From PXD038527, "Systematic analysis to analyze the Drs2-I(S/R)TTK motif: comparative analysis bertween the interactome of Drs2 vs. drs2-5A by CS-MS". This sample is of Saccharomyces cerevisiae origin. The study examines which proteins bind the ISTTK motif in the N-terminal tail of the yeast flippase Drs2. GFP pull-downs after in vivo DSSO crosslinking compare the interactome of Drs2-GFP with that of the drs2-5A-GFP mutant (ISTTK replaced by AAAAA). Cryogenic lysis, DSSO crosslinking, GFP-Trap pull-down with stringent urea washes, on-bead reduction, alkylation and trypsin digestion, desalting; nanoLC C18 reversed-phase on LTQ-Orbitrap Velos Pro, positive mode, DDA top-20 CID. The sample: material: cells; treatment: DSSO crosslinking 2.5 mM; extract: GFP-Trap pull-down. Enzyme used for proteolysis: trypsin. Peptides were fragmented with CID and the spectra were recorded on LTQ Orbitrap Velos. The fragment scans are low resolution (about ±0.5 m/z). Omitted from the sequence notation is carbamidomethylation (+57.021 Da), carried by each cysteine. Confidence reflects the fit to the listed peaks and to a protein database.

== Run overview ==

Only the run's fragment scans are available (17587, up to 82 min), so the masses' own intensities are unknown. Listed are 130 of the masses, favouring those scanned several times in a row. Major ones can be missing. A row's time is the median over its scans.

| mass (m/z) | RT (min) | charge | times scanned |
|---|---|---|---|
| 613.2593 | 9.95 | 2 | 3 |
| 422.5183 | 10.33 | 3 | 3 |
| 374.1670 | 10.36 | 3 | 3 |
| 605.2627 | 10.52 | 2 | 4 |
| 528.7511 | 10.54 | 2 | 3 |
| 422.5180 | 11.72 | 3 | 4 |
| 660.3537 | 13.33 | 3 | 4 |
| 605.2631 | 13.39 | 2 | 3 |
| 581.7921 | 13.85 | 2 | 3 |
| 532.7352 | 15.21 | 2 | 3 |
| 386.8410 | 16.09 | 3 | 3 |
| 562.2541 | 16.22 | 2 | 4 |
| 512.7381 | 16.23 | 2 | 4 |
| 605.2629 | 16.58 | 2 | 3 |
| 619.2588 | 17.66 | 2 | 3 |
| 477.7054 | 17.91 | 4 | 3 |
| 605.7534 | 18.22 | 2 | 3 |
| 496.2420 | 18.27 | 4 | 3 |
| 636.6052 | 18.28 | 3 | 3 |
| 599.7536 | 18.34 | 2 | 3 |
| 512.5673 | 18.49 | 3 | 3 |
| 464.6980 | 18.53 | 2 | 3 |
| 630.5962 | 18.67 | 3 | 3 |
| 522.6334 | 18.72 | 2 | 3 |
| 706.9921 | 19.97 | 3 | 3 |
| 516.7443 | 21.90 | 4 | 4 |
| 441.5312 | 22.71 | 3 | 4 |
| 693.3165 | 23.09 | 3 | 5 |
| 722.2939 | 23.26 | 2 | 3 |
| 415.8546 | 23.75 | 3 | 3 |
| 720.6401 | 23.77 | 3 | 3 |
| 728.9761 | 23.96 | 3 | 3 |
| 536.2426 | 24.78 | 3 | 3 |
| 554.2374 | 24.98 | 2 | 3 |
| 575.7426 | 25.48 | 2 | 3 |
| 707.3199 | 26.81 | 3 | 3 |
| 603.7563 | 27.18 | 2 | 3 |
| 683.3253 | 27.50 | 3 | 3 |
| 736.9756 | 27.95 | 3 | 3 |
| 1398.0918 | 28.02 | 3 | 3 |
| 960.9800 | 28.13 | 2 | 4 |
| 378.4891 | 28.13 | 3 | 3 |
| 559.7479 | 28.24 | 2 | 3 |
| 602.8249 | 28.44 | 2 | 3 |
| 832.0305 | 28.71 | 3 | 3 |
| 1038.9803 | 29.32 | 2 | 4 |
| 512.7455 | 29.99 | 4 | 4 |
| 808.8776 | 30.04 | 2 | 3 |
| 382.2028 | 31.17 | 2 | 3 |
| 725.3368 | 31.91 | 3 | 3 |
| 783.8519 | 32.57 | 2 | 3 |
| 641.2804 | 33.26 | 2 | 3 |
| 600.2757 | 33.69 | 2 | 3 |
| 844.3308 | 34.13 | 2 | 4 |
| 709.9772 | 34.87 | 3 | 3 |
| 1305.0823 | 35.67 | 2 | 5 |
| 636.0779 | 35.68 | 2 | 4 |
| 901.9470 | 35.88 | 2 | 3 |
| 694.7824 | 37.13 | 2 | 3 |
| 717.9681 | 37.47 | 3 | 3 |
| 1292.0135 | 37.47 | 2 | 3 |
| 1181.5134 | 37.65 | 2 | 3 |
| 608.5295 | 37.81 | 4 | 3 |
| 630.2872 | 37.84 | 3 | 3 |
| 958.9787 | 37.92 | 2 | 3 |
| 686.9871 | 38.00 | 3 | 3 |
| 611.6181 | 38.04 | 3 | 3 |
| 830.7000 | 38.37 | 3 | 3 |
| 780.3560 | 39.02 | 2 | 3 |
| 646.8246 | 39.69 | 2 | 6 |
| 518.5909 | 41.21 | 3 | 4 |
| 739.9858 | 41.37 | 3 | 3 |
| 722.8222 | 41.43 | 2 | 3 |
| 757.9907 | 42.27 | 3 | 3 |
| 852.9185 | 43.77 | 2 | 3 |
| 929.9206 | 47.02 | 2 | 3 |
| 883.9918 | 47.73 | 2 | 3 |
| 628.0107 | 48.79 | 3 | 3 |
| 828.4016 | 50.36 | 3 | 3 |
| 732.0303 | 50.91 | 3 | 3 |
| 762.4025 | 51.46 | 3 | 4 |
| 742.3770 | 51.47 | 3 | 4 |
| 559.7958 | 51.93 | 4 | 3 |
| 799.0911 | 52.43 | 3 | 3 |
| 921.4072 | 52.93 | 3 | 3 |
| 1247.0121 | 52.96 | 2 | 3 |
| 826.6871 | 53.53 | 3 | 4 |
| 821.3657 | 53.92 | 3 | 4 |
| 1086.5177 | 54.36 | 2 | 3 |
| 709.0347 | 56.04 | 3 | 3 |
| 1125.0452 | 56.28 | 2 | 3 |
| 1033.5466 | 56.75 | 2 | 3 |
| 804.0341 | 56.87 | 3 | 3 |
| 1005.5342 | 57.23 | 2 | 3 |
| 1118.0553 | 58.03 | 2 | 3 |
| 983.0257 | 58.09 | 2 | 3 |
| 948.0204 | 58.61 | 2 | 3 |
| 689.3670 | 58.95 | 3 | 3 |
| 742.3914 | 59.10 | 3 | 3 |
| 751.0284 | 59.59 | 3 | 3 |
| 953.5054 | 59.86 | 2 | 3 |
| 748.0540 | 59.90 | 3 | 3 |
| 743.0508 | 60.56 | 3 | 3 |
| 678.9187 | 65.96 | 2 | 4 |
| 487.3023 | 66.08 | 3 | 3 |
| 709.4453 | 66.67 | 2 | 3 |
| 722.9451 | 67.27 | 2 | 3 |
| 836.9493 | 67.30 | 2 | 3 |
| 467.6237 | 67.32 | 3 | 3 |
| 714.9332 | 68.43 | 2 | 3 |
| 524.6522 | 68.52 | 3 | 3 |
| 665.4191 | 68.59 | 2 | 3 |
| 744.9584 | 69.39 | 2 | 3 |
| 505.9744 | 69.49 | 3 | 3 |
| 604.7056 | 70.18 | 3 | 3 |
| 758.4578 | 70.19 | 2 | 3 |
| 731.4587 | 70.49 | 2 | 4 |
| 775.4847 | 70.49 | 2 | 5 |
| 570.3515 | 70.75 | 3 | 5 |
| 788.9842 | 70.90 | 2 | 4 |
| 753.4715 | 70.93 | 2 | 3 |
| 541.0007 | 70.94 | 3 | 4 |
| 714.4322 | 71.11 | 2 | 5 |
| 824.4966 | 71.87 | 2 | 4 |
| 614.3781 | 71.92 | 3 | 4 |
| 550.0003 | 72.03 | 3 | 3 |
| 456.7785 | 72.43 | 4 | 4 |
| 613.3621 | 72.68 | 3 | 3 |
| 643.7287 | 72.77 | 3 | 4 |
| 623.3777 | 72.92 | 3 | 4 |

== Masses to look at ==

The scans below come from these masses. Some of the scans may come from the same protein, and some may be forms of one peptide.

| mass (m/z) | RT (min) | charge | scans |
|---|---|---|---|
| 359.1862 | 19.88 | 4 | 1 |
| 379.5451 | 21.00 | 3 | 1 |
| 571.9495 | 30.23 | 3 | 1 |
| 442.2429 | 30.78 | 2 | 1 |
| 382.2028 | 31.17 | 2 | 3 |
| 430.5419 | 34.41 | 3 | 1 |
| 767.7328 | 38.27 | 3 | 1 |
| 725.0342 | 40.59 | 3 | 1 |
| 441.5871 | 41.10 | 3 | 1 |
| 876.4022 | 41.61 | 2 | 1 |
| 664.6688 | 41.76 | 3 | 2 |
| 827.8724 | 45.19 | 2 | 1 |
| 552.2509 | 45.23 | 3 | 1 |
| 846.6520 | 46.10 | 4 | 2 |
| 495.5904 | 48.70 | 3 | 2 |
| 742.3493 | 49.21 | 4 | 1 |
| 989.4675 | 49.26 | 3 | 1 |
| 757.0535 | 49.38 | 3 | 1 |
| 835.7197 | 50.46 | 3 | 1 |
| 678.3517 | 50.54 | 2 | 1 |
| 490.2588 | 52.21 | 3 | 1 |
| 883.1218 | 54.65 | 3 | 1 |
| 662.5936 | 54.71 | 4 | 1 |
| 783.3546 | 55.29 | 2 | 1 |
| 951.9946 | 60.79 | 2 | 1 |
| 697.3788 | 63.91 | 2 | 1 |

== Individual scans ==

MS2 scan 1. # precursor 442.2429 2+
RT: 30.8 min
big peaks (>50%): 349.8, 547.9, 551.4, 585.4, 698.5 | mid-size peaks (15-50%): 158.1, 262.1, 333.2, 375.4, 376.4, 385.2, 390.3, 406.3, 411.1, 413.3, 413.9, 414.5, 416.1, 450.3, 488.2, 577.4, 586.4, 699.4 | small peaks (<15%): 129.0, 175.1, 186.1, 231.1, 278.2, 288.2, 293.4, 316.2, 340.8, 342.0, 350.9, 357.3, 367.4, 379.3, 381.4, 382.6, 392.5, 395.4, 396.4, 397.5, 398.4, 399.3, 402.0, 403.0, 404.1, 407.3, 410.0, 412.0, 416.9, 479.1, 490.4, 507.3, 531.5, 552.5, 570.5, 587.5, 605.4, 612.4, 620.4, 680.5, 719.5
Fragment annotation: y1 +R at 175.1 | y3 +FK at 450.3 | y4 +T at 551.4 | y5 +F at 698.5 | y5++ at 349.8 | y6++ +A at 385.2 | b2 +NA at 186.1 | b3 +F at 333.2 | y5-H2O at 680.5 | b3-NH3 at 316.2 | a2 or y1-NH3 at 158.1 | y4 M+1 at 552.5 | y5 M+1 at 699.4
Peptide call: NAFTFKR (near certain, 99%)

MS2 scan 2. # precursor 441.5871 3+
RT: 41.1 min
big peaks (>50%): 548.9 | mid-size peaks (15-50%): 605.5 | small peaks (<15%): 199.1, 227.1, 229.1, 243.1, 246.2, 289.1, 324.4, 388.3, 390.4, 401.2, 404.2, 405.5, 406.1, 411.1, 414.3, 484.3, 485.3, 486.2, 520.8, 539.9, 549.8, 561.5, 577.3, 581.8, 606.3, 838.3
Fragment annotation: y8++ at 548.9 | y9++ +L at 605.5 | y9+++ at 404.2 | b2 +LL at 227.1 | y8-H2O++ at 539.9 | a2 at 199.1
Peptide call: LLERYPQLYK (near certain, 99%)

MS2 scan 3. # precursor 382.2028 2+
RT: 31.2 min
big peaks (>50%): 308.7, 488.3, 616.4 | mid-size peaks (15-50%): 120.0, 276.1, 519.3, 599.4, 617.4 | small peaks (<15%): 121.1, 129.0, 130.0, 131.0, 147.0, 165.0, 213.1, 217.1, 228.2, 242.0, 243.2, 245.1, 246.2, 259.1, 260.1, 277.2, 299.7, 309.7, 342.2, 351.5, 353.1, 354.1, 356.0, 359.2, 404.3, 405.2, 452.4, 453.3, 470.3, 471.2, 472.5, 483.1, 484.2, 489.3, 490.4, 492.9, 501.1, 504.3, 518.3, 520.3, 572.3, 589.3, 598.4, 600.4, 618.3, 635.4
Fragment annotation: y1 +K at 147.0 | y4 +GSI at 404.3 | y5 +D at 519.3 | y6 +P at 616.4 | y6++ at 308.7 | b2 +FP at 245.1 | b5 +DGS at 504.3 | b6 +I at 617.4 | y1-NH3 at 130.0 | y6-H2O at 598.4 | a2 at 217.1 | a6 at 589.3 | y6-NH3 or b6-H2O at 599.4 | y5 M+1 at 520.3 | b6 M+1 at 618.3
Peptide call: FPDGSIK (near certain, 99%)

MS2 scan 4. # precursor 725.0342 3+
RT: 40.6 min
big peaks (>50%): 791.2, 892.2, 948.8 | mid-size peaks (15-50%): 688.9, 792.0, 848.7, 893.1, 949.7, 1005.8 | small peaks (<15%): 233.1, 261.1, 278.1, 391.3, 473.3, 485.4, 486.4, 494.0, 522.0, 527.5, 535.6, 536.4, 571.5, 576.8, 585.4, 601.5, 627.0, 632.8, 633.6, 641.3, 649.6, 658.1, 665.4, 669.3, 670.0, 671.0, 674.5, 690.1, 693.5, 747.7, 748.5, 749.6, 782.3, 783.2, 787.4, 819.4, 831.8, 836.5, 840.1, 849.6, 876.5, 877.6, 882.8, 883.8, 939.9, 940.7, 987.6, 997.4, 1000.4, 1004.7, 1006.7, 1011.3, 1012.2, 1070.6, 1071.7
Fragment annotation: y5 at 601.5 | y6 +F at 748.5 | y7 +Q at 876.5 | y8 +Q at 1004.7 | y12++ at 747.7 | y13++ +S at 791.2 | y14++ +D at 848.7 | y15++ +S at 892.2 | y16++ +I at 948.8 | y16+++ at 632.8 | y17++ +N at 1005.8 | y17+++ at 671.0 | b2 +YN at 278.1 | b7 at 836.5 | b9 +PH at 1070.6 | b10++ +V at 585.4 | b11++ +Q at 649.6 | y6 M+1 at 749.6 | y7 M+1 at 877.6
Peptide call: YNISDSRPHVQQFQNAIR (near certain, 99%)

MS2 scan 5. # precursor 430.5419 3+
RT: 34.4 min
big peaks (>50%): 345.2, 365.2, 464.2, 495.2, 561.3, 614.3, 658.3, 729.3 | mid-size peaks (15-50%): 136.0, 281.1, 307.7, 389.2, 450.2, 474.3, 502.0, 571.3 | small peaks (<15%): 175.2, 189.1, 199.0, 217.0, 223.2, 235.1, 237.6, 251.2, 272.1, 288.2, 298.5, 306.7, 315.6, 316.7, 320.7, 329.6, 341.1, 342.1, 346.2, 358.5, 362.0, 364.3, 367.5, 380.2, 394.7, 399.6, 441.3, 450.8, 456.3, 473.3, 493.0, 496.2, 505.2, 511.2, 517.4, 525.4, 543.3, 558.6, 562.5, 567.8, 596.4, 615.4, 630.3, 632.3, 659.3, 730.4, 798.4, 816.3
Fragment annotation: y1 +R at 175.2 | y2 +L at 288.2 | y3 +G at 345.2 | y4 +E at 474.3 | y5 +S at 561.3 | y5++ at 281.1 | y6 +A at 632.3 | y6++ at 316.7 | b2 +HL at 251.2 | b3 +E at 380.2 | b4 +D at 495.2 | b5 +Y at 658.3 | b5++ at 329.6 | b6 +A at 729.3 | b6++ at 365.2 | b7 +S at 816.3 | b8++ +E at 473.3 | b9++ +G at 502.0 | y5-H2O at 543.3 | y6-H2O++ at 307.7 | y10-H2O++ at 567.8 | b7-H2O++ at 399.6 | b8-H2O++ at 464.2 | b9-H2O++ at 493.0 | a2 at 223.2 | imm. Y at 136.0 | b4 M+1 at 496.2 | b5 M+1 at 659.3 | b6 M+1 at 730.4
Peptide call: HLEDYASEGLR (near certain, 99%)

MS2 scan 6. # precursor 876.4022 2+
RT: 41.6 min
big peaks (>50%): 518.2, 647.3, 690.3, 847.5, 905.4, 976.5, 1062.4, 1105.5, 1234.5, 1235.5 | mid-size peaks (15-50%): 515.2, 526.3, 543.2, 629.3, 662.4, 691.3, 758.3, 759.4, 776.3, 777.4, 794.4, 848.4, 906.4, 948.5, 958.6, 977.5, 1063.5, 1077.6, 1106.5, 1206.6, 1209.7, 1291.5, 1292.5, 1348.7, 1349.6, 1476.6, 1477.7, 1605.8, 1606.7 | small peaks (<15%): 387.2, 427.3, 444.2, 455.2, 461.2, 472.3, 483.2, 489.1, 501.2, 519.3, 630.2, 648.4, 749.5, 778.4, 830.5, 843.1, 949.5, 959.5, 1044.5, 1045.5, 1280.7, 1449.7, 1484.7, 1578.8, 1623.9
Fragment annotation: y4 at 461.2 | y5 +G at 518.2 | y6 +E at 647.3 | y7 +E at 776.3 | y8 +A at 847.5 | y10 +SQ at 1062.4 | y11 +F at 1209.7 | y12 +A at 1280.7 | y14 +GF at 1484.7 | b4 at 472.3 | b5 +A at 543.2 | b6 +F at 690.3 | b7 +S at 777.4 | b8 +Q at 905.4 | b9 +A at 976.5 | b10 +E at 1105.5 | b11 +E at 1234.5 | b12 +G at 1291.5 | b13 +G at 1348.7 | b14 +Q at 1476.6 | b15 +E at 1605.8 | y3-NH3 at 387.2 | y5-NH3 at 501.2 | y6-H2O at 629.3 | y7-H2O at 758.3 | y10-H2O at 1044.5 | y10-NH3 at 1045.5 | b4-NH3 at 455.2 | b5-NH3 at 526.3 | b7-H2O at 759.4 | a5 at 515.2 | a6 at 662.4 | a11 at 1206.6 | a4 or y4-NH3 at 444.2 | y5 M+1 at 519.3 | y6 M+1 at 648.4 | b6 M+1 at 691.3 | b7 M+1 at 778.4 | y8 M+1 at 848.4 | b8 M+1 at 906.4 | b9 M+1 at 977.5 | y10 M+1 at 1063.5 | b10 M+1 at 1106.5 | b11 M+1 at 1235.5 | b12 M+1 at 1292.5 | b13 M+1 at 1349.6 | b14 M+1 at 1477.7 | b15 M+1 at 1606.7
Peptide call: [Gln->pyro-Glu]-QRGFAFSQAEEGGQEK (near certain, 99%)

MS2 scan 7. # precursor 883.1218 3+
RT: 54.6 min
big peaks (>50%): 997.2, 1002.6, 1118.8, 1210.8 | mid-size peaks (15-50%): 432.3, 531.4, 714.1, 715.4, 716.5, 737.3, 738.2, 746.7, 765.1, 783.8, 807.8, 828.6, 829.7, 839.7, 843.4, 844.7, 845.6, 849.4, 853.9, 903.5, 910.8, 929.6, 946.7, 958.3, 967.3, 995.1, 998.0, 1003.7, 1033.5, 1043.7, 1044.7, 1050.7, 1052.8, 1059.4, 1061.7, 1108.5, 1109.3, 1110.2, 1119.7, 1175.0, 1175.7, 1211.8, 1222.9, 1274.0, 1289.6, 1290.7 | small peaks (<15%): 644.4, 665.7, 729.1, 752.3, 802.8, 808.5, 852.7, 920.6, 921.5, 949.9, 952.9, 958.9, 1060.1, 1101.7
Fragment annotation: y4 at 432.3 | y5 +V at 531.4 | y6 +L at 644.4 | y7 +A at 715.4 | y8 +L at 828.6 | y9 +T at 929.6 | y10 +N at 1043.7 | y12 +DM at 1289.6 | y13++ +H at 714.1 | y18++ at 997.2 | y19++ +E at 1061.7 | y20++ +N at 1118.8 | y22++ +AL at 1210.8 | y23+++ +N at 845.6 | b8 at 920.6 | b9 +L at 1033.5 | b13++ at 737.3 | b14++ +M at 802.8 | b16++ +NT at 910.8 | b17++ +L at 967.3 | b18++ +A at 1002.6 | b19++ +L at 1059.4 | b20++ +V at 1108.5 | b22++ +ID at 1222.9 | b8-NH3 at 903.5 | y15++ or y22+++ at 807.8 | y7 M+1 at 716.5 | y8 M+1 at 829.7 | y10 M+1 at 1044.7 | y12 M+1 at 1290.7
Peptide call: INALNEHQLSTHDMNTLALVIDGK (near certain, 99%)

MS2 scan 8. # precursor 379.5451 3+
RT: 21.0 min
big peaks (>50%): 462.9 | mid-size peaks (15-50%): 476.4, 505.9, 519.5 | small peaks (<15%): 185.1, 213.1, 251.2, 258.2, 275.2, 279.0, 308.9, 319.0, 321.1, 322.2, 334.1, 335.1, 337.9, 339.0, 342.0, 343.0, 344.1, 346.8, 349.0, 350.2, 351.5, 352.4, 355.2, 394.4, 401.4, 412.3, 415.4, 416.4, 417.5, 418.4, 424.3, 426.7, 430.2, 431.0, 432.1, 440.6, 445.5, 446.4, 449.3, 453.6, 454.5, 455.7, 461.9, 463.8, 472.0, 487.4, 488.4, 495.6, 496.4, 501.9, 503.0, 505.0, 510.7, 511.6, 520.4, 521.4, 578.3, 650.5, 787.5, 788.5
Fragment annotation: y2 +QK at 275.2 | y5 +EFV at 650.5 | y6 +H at 787.5 | y6++ at 394.4 | y7++ +H at 462.9 | y8++ +L at 519.5 | b2 +VL at 213.1 | b3 +H at 350.2 | a2 at 185.1 | y6 M+1 at 788.5
Peptide call: VLHHEFVQK (near certain, 99%)

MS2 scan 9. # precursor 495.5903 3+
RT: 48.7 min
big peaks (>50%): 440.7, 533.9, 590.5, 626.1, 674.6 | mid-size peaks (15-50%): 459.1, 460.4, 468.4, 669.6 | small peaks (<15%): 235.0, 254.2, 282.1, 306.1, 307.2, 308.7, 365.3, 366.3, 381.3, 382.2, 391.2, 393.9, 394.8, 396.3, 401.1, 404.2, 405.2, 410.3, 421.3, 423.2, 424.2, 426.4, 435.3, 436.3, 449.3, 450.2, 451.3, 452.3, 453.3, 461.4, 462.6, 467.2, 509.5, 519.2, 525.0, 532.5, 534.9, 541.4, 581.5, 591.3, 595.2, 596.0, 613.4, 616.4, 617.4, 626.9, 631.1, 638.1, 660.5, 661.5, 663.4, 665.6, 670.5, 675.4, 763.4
Against scan 3, the neutral mass is about 721.36 Da heavier. Recurring here: scan 3's y4, y5, y6 and y6++.
Fragment annotation: y4 at 404.2 | y5 +D at 519.2 | y6 +P at 616.4 | y6++ at 308.7 | y7 +F at 763.4 | y7++ at 382.2 | y8++ +R at 460.4 | y9++ +F at 533.9 | y10++ +I at 590.5 | y10+++ at 393.9 | y11++ +A at 626.1 | y12++ +S at 669.6 | b2 +M[Oxidation]S at 235.0 | b3 +A at 306.1 | y12-H2O++ at 660.5 | y4 M+1 at 405.2 | y6 M+1 at 617.4
Peptide call: M[Oxidation]SAIFRFPDGSIK (near certain, 99%)

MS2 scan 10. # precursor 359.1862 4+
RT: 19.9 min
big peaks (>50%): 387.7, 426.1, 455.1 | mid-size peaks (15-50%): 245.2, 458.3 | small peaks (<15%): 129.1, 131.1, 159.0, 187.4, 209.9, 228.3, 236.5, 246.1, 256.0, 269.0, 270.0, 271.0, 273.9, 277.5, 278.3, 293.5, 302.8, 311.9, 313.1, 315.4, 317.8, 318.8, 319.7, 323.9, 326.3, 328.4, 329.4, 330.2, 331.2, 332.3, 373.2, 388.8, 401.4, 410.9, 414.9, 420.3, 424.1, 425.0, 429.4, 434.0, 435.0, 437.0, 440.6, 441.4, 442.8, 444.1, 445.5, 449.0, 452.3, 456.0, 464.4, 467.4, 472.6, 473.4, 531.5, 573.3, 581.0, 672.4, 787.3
Fragment annotation: y7++ at 410.9 | y8++ +I at 467.4 | y10+++ +VK at 387.7 | y11+++ +D at 426.1 | y12+++ +S at 455.1 | b2 +AS at 159.0 | y8-H2O++ at 458.3 | b3-H2O at 256.0 | y4++ or y6+++ at 245.2
Peptide call: ASDVKISEDDKAR (near certain, 99%)

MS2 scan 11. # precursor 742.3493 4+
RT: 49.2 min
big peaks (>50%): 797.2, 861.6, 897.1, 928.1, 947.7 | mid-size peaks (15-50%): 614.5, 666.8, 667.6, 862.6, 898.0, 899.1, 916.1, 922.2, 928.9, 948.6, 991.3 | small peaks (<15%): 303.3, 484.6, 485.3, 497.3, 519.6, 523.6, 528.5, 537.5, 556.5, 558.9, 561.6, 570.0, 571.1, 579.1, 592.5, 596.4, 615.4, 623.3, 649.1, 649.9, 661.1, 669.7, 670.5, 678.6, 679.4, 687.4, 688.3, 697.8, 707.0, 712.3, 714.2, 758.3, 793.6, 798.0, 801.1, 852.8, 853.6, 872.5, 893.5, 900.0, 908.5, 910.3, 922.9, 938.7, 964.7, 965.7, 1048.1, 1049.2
Fragment annotation: y2 +KR at 303.3 | y6 at 793.6 | y7 +D at 908.5 | y8++ +H at 523.6 | y9++ +A at 558.9 | y11++ +SE at 666.8 | y13++ +IF at 797.2 | y15++ +AE at 897.1 | y16++ +T at 947.7 | y17++ +S at 991.3 | y18++ +N at 1048.1 | y24+++ at 928.1 | b7 at 758.3 | b8 +N at 872.5 | b10++ +NS at 537.5 | b12++ or y10++ at 623.3 | y14++ or b16++ at 861.6
Peptide call: ANSDKELNNSTAEIFSEAHDDFVEKR (near certain, 99%)

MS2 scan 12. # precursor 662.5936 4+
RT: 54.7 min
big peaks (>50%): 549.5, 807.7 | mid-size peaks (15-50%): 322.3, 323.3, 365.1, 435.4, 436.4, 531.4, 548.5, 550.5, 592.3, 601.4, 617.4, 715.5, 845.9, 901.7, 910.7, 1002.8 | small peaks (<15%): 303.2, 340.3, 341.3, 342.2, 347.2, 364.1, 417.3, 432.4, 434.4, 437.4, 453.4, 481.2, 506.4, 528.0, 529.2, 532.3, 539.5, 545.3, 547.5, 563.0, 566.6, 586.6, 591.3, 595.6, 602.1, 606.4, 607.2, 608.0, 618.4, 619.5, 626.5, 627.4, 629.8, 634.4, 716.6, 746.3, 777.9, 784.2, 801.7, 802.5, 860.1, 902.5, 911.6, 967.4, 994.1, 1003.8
Same neutral mass as scan 7, at another charge and at about the same time. Recurring here: that scan's b16++, b17++, b18++, y4, y5, y7 and y23+++.
Fragment annotation: y4 at 432.4 | y5 +V at 531.4 | y7 +AL at 715.5 | y20+++ at 746.3 | y23+++ +NAL at 845.9 | b15++ at 860.1 | b16++ +T at 910.7 | b17++ +L at 967.4 | b18++ +A at 1002.8 | y6-NH3 or a6 at 627.4 | y22+++ or y15++ at 807.7 | y5 M+1 at 532.3 | y7 M+1 at 716.6
Peptide call: INALNEHQLSTHDMNTLALVIDGK (near certain, 99%)

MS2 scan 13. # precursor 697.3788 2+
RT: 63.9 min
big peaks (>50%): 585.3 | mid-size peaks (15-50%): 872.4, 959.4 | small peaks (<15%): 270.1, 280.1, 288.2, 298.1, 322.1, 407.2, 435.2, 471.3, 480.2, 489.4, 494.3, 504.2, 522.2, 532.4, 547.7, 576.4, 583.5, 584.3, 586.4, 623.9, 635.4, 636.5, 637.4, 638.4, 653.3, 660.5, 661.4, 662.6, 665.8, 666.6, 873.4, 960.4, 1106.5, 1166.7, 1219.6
Fragment annotation: y2 +LR at 288.2 | y5 +QMI at 660.5 | y7 +PD at 872.4 | y8 +S at 959.4 | y8++ at 480.2 | y10++ +PL at 585.3 | b3 +[Gln->pyro-Glu]-QIP at 322.1 | b4 +L at 435.2 | b5 +S at 522.2 | b10 at 1106.5 | b11 +L at 1219.6 | y10-H2O++ at 576.4 | y7 M+1 at 873.4 | y8 M+1 at 960.4
Peptide call: [Gln->pyro-Glu]-QIPLSPDQMILR (near certain, 99%)

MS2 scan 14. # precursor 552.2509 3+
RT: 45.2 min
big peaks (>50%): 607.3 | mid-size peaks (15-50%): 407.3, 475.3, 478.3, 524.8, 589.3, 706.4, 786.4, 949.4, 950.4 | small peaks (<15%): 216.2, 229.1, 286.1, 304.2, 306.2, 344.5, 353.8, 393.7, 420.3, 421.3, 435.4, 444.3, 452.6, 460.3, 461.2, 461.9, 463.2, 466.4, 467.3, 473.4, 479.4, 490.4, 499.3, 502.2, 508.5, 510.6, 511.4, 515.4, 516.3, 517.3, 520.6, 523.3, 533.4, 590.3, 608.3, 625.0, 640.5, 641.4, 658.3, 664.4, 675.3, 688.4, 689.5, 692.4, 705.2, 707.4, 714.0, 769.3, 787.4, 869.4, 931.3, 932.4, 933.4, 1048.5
Fragment annotation: y2 +MR at 306.2 | y3 +T at 407.3 | y4 +A at 478.3 | y5 +E at 607.3 | y5++ at 304.2 | y6 +V at 706.4 | y6++ at 353.8 | y7 +Y at 869.4 | y7++ at 435.4 | y8++ +Q at 499.3 | y12++ at 714.0 | b2 +LD at 229.1 | b4 +DE at 473.4 | b6 +AN at 658.3 | b7 +Q at 786.4 | b7++ at 393.7 | b8 +Y at 949.4 | b8++ at 475.3 | b9 +V at 1048.5 | b9++ at 524.8 | b10++ +E at 589.3 | b11++ +A at 625.0 | b12++ +T at 675.3 | y4-H2O at 460.3 | y4-NH3 at 461.2 | y6-H2O at 688.4 | b7-NH3 at 769.3 | b8-NH3 at 932.4 | y4 M+1 at 479.4 | y5 M+1 at 608.3 | y6-H2O M+1 at 689.5 | y6 M+1 at 707.4 | b7 M+1 at 787.4 | b8-NH3 M+1 at 933.4 | b8 M+1 at 950.4
Peptide call: LDDEANQYVEATMR (near certain, 99%)

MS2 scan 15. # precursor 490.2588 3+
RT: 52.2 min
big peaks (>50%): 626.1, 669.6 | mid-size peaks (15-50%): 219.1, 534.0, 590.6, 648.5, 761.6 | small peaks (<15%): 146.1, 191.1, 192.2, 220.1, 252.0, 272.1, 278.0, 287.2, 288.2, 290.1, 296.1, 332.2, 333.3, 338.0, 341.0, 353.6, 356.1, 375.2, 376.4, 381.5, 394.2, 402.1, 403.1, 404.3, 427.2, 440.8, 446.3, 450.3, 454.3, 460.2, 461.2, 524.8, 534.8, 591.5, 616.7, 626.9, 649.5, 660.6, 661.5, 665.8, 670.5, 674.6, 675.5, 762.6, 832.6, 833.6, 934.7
Compared with scan 9, the neutral mass is about 15.99 Da lighter. The peaks in common include scan 9's y4, y8++, y9++, y10++, y11++ and y12++. Moved by the same mass: that scan's b2 to 219.1.
Fragment annotation: y4 at 404.3 | y8++ at 460.2 | y9++ +F at 534.0 | y10++ +I at 590.6 | y11++ +A at 626.1 | y12++ +S at 669.6 | b2 +MS at 219.1 | y12-H2O++ at 660.6 | b3-H2O at 272.1 | a2 at 191.1 | a4 at 375.2
Peptide call: MSAIFRFPDGSIK (near certain, 99%)

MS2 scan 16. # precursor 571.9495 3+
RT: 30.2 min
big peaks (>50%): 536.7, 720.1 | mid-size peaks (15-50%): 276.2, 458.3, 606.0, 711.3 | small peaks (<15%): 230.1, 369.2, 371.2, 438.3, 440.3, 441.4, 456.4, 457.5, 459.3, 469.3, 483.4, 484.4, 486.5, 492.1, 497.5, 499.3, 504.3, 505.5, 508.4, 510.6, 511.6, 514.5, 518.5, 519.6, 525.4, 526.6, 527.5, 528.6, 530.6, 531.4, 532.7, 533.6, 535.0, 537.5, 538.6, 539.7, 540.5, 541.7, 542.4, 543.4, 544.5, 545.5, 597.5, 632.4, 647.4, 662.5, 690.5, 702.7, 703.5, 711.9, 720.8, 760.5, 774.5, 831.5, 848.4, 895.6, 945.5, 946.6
Fragment annotation: y2 +TR at 276.2 | y4 +LD at 504.3 | y5 +Q at 632.4 | b5 at 647.4 | b6 +L at 760.5 | b7 +A at 831.5 | b8 +N at 945.5 | b9++ +H at 541.7 | b10++ +Q at 606.0 | b12++ +LD at 720.1 | b3-H2O at 369.2 | y12+++ or y4-H2O at 486.5 | b12-H2O++ or b12-NH3++ at 711.3 | b8 M+1 at 946.6
Peptide call: TREEMLANHQLDTR (near certain, 99%)

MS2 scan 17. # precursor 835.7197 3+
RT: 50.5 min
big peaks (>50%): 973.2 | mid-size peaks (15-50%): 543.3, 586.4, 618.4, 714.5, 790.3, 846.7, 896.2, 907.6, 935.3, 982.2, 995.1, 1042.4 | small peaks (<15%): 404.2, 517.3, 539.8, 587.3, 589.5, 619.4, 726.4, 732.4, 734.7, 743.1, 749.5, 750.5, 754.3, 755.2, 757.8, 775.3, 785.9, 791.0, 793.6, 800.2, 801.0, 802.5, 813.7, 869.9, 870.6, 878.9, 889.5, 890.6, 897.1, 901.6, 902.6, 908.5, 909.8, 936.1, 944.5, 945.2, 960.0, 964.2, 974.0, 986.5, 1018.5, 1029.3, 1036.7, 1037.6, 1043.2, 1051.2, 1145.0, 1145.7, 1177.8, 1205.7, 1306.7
Fragment annotation: y3 +NDR at 404.2 | y4 +L at 517.3 | y5 +T at 618.4 | y6 +M at 749.5 | y8 +GT at 907.6 | y9 +E at 1036.7 | y17++ at 982.2 | b5 at 543.3 | b11 at 1205.7 | b12 +T at 1306.7 | b14++ +YE at 800.2 | b16++ +GT at 878.9 | b17++ +M at 944.5 | b18++ +T at 995.1 | y8-H2O at 889.5 | y9-H2O at 1018.5 | y17-H2O++ at 973.2 | b13-H2O++ at 726.4 | b14-H2O++ at 791.0 | y5 M+1 at 619.4 | y6 M+1 at 750.5 | y8-H2O M+1 at 890.6 | y8 M+1 at 908.5
Peptide call: VVSEQPN[Deamidated]SSLYTYEGTMTLNDR (very likely, 90%)

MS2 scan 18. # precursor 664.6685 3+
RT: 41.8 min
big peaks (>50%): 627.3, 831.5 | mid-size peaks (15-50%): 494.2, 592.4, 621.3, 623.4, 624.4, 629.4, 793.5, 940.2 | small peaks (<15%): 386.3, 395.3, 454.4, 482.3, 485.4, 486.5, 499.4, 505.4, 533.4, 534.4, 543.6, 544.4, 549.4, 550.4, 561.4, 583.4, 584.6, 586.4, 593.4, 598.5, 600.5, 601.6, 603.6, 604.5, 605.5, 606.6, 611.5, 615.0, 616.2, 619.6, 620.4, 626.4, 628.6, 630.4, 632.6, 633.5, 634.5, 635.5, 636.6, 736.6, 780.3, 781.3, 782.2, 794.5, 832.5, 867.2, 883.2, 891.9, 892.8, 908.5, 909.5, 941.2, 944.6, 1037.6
Fragment annotation: y3 +GYR at 395.3 | y4 +V at 494.2 | y5 +E at 623.4 | y6 +I at 736.6 | y7 +G at 793.5 | y8 +D at 908.5 | y9 +E at 1037.6 | y11++ +TV at 619.6 | y16++ at 891.9 | y17++ +P at 940.2 | y17+++ at 627.3 | b5 at 583.4 | b11++ at 600.5 | y5 M+1 at 624.4 | y7 M+1 at 794.5
Peptide call: IPEDKTATVEDGIEVGYR (near certain, 99%)

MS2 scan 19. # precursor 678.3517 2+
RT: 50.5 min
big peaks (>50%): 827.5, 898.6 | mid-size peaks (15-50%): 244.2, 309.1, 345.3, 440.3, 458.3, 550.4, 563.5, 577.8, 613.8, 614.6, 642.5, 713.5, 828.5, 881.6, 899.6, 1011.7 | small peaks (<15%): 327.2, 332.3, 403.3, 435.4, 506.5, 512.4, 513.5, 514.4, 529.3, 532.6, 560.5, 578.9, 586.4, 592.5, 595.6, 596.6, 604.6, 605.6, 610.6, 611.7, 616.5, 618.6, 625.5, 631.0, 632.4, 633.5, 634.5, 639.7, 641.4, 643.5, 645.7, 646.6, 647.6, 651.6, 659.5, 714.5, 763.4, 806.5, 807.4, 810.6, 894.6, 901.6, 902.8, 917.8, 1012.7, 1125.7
Fragment annotation: y3 +GKK at 332.3 | y4 +A at 403.3 | y5 +F at 550.4 | y6 +Y at 713.5 | y7 +N at 827.5 | y8 +A at 898.6 | y9 +L at 1011.7 | y9++ at 506.5 | y10 +N at 1125.7 | y10++ at 563.5 | b3 +[Acetyl]-STN at 345.3 | b4 +L at 458.3 | b5 +A at 529.3 | b7 +NY at 806.5 | y5-H2O at 532.6 | y7-NH3 at 810.6 | y8-NH3 at 881.6 | b3-H2O at 327.2 | b4-H2O at 440.3 | b5-NH3 at 512.4 | y6 M+1 at 714.5 | y7 M+1 at 828.5 | y8 M+1 at 899.6 | y9 M+1 at 1012.7
Peptide call: [Acetyl]-STNLANYFAGKK (near certain, 99%)

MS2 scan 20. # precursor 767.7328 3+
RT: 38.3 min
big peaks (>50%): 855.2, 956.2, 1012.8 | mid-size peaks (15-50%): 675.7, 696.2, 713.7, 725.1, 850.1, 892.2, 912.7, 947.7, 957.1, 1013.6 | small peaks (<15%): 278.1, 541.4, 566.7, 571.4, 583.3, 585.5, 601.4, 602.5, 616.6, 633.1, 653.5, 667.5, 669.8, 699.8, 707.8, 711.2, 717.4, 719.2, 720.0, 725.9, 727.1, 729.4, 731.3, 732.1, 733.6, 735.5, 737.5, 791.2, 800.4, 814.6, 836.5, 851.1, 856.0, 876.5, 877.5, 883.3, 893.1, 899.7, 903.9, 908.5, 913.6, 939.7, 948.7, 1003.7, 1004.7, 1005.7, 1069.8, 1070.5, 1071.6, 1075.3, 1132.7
Compared with scan 4, the neutral mass is about 128.10 Da heavier. Recurring here: scan 4's b2, b7, b9 and b10++. Shifted by that mass, divided by the ion's charge: scan 4's y5 to 729.4 (y6 here), y6 to 876.5 (y7 here), y7 to 1004.7 (y8 here), y8 to 1132.7 (y9 here), y13++ to 855.2 (y14++ here).
Fragment annotation: y5 at 601.4 | y6 +Q at 729.4 | y7 +F at 876.5 | y8 +Q at 1004.7 | y9 +Q at 1132.7 | y10++ +V at 616.6 | y12++ +PH at 733.6 | y14++ +SR at 855.2 | y15++ +D at 912.7 | y16++ +S at 956.2 | y17++ +I at 1012.8 | y17+++ at 675.7 | y18++ +N at 1069.8 | b2 +YN at 278.1 | b7 at 836.5 | b9 +PH at 1070.5 | b10++ +V at 585.5 | b18+++ at 719.2 | y17-H2O++ at 1003.7 | b12++ or y18+++ at 713.7 | y7 M+1 at 877.5 | y8 M+1 at 1005.7 | b9 M+1 at 1071.6
Peptide call: YNISDSRPHVQQFQNAIRK (near certain, 99%)

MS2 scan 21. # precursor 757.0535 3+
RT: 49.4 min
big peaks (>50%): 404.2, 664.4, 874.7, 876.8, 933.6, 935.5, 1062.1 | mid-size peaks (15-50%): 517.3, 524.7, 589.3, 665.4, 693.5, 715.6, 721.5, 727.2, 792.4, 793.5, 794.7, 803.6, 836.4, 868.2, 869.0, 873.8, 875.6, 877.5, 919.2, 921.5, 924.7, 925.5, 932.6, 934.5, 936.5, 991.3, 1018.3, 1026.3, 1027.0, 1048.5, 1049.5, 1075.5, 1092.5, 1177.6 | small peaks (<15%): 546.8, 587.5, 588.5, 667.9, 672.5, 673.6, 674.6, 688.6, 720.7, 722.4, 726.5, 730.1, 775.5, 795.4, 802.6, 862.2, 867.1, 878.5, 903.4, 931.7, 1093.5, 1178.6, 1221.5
Fragment annotation: y8 at 935.5 | y9 +I at 1048.5 | y10 +E at 1177.6 | y10++ at 589.3 | b6 at 721.5 | b7 +A at 792.4 | b8 +E at 921.5 | b10 +NG at 1092.5 | b10++ at 546.8 | b11 +E at 1221.5 | b12++ +I at 667.9 | b19++ at 1062.1 | b8-H2O at 903.4 | b6 M+1 at 722.4 | b7 M+1 at 793.5 | y8 M+1 at 936.5 | y9 M+1 at 1049.5 | b10 M+1 at 1093.5 | y10 M+1 at 1178.6
Peptide call: VLFQ[Deamidated]MTAENGEILPDKTFSK (long shot, 30%); alternatively VLFQMTAEN[Deamidated]GEILPDKTFSK (long shot, 30%)
These differ only in where the modification sits.

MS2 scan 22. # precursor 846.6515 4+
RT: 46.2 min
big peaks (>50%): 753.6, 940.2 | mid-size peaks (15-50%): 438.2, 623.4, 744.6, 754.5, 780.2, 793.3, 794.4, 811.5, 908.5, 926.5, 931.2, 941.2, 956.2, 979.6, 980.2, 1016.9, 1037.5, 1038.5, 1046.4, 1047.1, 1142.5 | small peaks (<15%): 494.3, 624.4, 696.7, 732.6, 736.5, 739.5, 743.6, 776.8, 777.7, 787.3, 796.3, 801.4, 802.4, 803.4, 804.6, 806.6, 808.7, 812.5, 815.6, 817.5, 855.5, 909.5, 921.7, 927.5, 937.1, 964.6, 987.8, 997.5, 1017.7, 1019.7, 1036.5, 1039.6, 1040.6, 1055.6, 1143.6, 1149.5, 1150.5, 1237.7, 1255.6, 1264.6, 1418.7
Compared with scan 18, the neutral mass is about 1391.59 Da heavier. Shared peaks include that scan's y4, y5, y6, y7, y8, y9 and y17++.
Fragment annotation: y4 at 494.3 | y5 +E at 623.4 | y6 +I at 736.5 | y7 +G at 793.3 | y8 +D at 908.5 | y9 +E at 1037.5 | y11 +TV at 1237.7 | y17++ at 940.2 | y24+++ at 937.1 | y28+++ at 1046.4 | b9 at 1036.5 | b10 +I at 1149.5 | b11 +D at 1264.6 | b13++ +KI at 753.6 | y5 M+1 at 624.4 | y7 M+1 at 794.4 | y8 M+1 at 909.5 | b10 M+1 at 1150.5
Peptide call: SCSIAGHCYIDKIPEDKTATVEDGIEVGYR (near certain, 99%)

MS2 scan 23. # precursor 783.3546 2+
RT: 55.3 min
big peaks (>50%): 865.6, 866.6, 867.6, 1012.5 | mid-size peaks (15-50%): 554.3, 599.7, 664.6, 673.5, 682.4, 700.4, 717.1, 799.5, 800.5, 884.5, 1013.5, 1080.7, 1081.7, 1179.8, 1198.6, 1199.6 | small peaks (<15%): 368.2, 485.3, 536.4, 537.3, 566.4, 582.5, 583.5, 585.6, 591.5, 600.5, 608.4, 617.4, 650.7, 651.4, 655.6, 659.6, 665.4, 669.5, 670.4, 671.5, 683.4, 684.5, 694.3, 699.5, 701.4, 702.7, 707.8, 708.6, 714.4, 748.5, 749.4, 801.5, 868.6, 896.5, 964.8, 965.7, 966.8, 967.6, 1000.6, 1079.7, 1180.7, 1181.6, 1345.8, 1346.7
Fragment annotation: y3 +FSD at 368.2 | y4 +W at 554.3 | y5 +Q at 682.4 | b4 at 485.3 | b5 +N[Deamidated] at 600.5 | b6 +N at 714.4 | b8 +GL at 884.5 | b9 +Q at 1012.5 | b10 +W at 1198.6 | b11 +F at 1345.8 | b11++ at 673.5 | b12++ +S at 717.1 | y4-H2O at 536.4 | y4-NH3 at 537.3 | b5-H2O at 582.5 | b9 M+1 at 1013.5 | b10 M+1 at 1199.6 | b11 M+1 at 1346.7
Peptide call: IAHYN[Deamidated]NGLQWFSD (toss-up, 50%); alternatively IAHYNN[Deamidated]GLQWFSD (toss-up, 40%)
These differ only in where the modification sits.

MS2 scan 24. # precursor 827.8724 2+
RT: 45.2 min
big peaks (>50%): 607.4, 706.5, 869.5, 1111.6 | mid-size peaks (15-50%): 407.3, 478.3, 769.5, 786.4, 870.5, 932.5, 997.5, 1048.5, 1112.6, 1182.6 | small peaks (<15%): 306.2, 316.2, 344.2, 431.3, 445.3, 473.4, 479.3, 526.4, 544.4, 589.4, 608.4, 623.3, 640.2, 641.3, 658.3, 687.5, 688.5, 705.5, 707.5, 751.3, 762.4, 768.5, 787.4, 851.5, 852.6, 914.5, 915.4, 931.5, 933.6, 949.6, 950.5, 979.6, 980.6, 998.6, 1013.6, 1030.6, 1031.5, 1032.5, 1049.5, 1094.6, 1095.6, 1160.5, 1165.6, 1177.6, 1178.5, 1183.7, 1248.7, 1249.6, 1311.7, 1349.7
Same neutral mass as scan 14, in a different charge state and at about the same time. Shared peaks include scan 14's b8, b9, y2, y3, y4, y5, y6 and y7.
Fragment annotation: y2 +MR at 306.2 | y3 +T at 407.3 | y4 +A at 478.3 | y5 +E at 607.4 | y6 +V at 706.5 | y7 +Y at 869.5 | y8 +Q at 997.5 | y9 +N at 1111.6 | y10 +A at 1182.6 | y11 +E at 1311.7 | b3 +LDD at 344.2 | b4 +E at 473.4 | b5 +A at 544.4 | b6 +N at 658.3 | b7 +Q at 786.4 | b8 +Y at 949.6 | b9 +V at 1048.5 | b10 +E at 1177.6 | b11 +A at 1248.7 | b12 +T at 1349.7 | y5-H2O at 589.4 | y7-H2O at 851.5 | y8-H2O at 979.6 | y8-NH3 at 980.6 | y9-NH3 at 1094.6 | y10-NH3 at 1165.6 | b5-H2O at 526.4 | b6-NH3 at 641.3 | b7-H2O at 768.5 | b7-NH3 at 769.5 | b8-H2O at 931.5 | b8-NH3 at 932.5 | b9-H2O at 1030.6 | b9-NH3 at 1031.5 | b10-NH3 at 1160.5 | a3 at 316.2 | a4 at 445.3 | y4 M+1 at 479.3 | y5 M+1 at 608.4 | y6 M+1 at 707.5 | b7 M+1 at 787.4 | y7-H2O M+1 at 852.6 | y7 M+1 at 870.5 | b8-NH3 M+1 at 933.6 | b8 M+1 at 950.5 | y8 M+1 at 998.6 | b9-NH3 M+1 at 1032.5 | b9 M+1 at 1049.5 | y9-NH3 M+1 at 1095.6 | y9 M+1 at 1112.6 | b10 M+1 at 1178.5 | y10 M+1 at 1183.7 | b11 M+1 at 1249.6
Peptide call: LDDEANQYVEATMR (near certain, 99%)

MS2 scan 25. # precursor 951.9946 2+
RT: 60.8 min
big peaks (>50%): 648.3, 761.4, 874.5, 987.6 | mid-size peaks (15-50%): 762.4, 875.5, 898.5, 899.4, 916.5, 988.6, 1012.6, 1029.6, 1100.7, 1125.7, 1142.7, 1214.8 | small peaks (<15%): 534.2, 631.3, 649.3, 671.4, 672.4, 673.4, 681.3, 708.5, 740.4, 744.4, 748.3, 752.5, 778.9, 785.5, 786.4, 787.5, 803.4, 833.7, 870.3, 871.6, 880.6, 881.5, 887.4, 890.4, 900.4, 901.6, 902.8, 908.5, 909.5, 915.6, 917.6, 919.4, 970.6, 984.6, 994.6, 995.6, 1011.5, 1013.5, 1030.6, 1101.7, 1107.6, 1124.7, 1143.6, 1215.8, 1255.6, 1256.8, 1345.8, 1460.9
Fragment annotation: y4 at 534.2 | y5 +N at 648.3 | y6 +I at 761.4 | y7 +I at 874.5 | y8 +L at 987.6 | y9 +L at 1100.7 | y10 +N at 1214.8 | y11 +M at 1345.8 | y12 +D at 1460.9 | b7 at 803.4 | b8 +L at 916.5 | b9 +L at 1029.6 | b10 +I at 1142.7 | b11 +I at 1255.6 | y5-NH3 at 631.3 | y6-NH3 at 744.4 | y8-NH3 at 970.6 | b6-H2O at 671.4 | b6-NH3 at 672.4 | b7-H2O at 785.5 | b7-NH3 at 786.4 | b8-H2O at 898.5 | b9-H2O at 1011.5 | b9-NH3 at 1012.6 | b10-H2O at 1124.7 | b10-NH3 at 1125.7 | y5 M+1 at 649.3 | y6 M+1 at 762.4 | b7-NH3 M+1 at 787.5 | y7 M+1 at 875.5 | b8 M+1 at 917.6 | y8 M+1 at 988.6 | b9-NH3 M+1 at 1013.5 | b9 M+1 at 1030.6 | y9 M+1 at 1101.7 | b10 M+1 at 1143.6 | y10 M+1 at 1215.8 | b11 M+1 at 1256.8
Peptide call: LLSEDMNLLIINEETR (near certain, 99%)

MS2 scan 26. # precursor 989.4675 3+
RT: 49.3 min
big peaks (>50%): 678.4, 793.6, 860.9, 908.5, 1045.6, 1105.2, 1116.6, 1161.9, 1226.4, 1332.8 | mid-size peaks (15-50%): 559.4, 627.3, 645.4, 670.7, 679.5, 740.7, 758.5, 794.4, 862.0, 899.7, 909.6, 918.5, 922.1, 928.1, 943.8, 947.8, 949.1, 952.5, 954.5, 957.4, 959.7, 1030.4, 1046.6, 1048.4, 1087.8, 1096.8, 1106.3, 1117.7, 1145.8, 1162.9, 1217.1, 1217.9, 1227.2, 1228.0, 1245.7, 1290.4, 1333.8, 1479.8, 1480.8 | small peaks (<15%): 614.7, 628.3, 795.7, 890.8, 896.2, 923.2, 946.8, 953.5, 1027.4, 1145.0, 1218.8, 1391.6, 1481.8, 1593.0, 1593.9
The same neutral mass as scan 11, at another charge and at about the same time. Recurring here: that scan's b7, y6, y7, y16++, y18++ and y24+++.
Fragment annotation: y5 at 678.4 | y6 +D at 793.6 | y7 +D at 908.5 | y8 +H at 1045.6 | y9 +A at 1116.6 | y12 +FSE at 1479.8 | y13 +I at 1593.0 | y16++ +TAE at 947.8 | y18++ +NS at 1048.4 | y19++ +N at 1105.2 | y20++ +L at 1161.9 | y21++ +E at 1226.4 | y22++ +K at 1290.4 | y24++ +SD at 1391.6 | y24+++ at 928.1 | b6 at 645.4 | b7 +L at 758.5 | b19++ at 1030.4 | b20++ +D at 1087.8 | b21++ +D at 1145.0 | b6-H2O at 627.3 | b18-H2O++ at 952.5 | y10 or b12 at 1245.7 | b24++ or y11 at 1332.8 | y5 M+1 at 679.5 | y6 M+1 at 794.4 | y7 M+1 at 909.6 | y8 M+1 at 1046.6 | y9 M+1 at 1117.7 | y12 M+1 at 1480.8 | y13 M+1 at 1593.9
Peptide call: ANSDKELNNSTAEIFSEAHDDFVEKR (near certain, 99%)

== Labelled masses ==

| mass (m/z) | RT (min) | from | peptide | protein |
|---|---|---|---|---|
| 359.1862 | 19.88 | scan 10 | ASDVKISEDDKAR | YMR295C |
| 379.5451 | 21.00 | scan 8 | VLHHEFVQK | SSF1 (or a close relative) |
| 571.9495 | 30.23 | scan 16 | TREEMLANHQLDTR | DNF2 |
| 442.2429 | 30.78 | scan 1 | NAFTFKR | DRS2 |
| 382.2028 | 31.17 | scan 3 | FPDGSIK | DRS2 (or a close relative) |
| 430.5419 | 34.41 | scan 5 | HLEDYASEGLR | DRS2 |
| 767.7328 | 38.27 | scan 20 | YNISDSRPHVQQFQNAIRK | DRS2 |
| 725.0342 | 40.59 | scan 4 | YNISDSRPHVQQFQNAIR | DRS2 |
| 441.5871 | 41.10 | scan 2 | LLERYPQLYK | DRS2 |
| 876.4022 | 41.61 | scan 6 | [Gln->pyro-Glu]-QRGFAFSQAEEGGQEK | DRS2 |
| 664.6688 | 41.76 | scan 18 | IPEDKTATVEDGIEVGYR | DRS2 |
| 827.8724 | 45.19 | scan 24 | LDDEANQYVEATMR | DRS2 |
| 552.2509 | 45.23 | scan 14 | LDDEANQYVEATMR | DRS2 |
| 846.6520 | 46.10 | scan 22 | SCSIAGHCYIDKIPEDKTATVEDGIEVGYR | DRS2 |
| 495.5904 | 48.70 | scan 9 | M[Oxidation]SAIFRFPDGSIK | DRS2 |
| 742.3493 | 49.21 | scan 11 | ANSDKELNNSTAEIFSEAHDDFVEKR | DRS2 |
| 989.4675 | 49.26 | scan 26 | ANSDKELNNSTAEIFSEAHDDFVEKR | DRS2 |
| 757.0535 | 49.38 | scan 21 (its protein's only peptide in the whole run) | VLFQ[Deamidated]MTAENGEILPDKTFSK (only a guess) | SOV1, if the peptide is right (rests on one peptide) |
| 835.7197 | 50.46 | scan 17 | VVSEQPN[Deamidated]SSLYTYEGTMTLNDR | DRS2 |
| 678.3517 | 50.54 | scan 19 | [Acetyl]-STNLANYFAGKK | REG1 |
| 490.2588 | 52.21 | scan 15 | MSAIFRFPDGSIK | DRS2 |
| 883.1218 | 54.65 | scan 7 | INALNEHQLSTHDMNTLALVIDGK | DRS2 |
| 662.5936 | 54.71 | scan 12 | INALNEHQLSTHDMNTLALVIDGK | DRS2 |
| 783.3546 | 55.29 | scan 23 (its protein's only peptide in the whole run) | IAHYN[Deamidated]NGLQWFSD (site uncertain) | EMC4 (rests on one peptide) |
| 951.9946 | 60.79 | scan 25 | LLSEDMNLLIINEETR | DRS2 |
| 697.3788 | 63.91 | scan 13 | [Gln->pyro-Glu]-QIPLSPDQMILR | DRS2 |

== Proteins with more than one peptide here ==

- Scans 1, 2, 3, 4, 5, 6, 7, 9, 11, 12, 13, 14, 15, 17, 18, 20, 22, 24, 25 and 26: 16 peptides of Phospholipid-transporting ATPase DRS2 (DRS2, P39524). These scans cover residues 121-127, 273-298, 370-403, 574-603, 705-717, 731-755, 851-866, 877-900, 1072-1081, 1244-1262 and 1272-1287 of its 1355 residues. 1 of the peptides could also come from a close relative.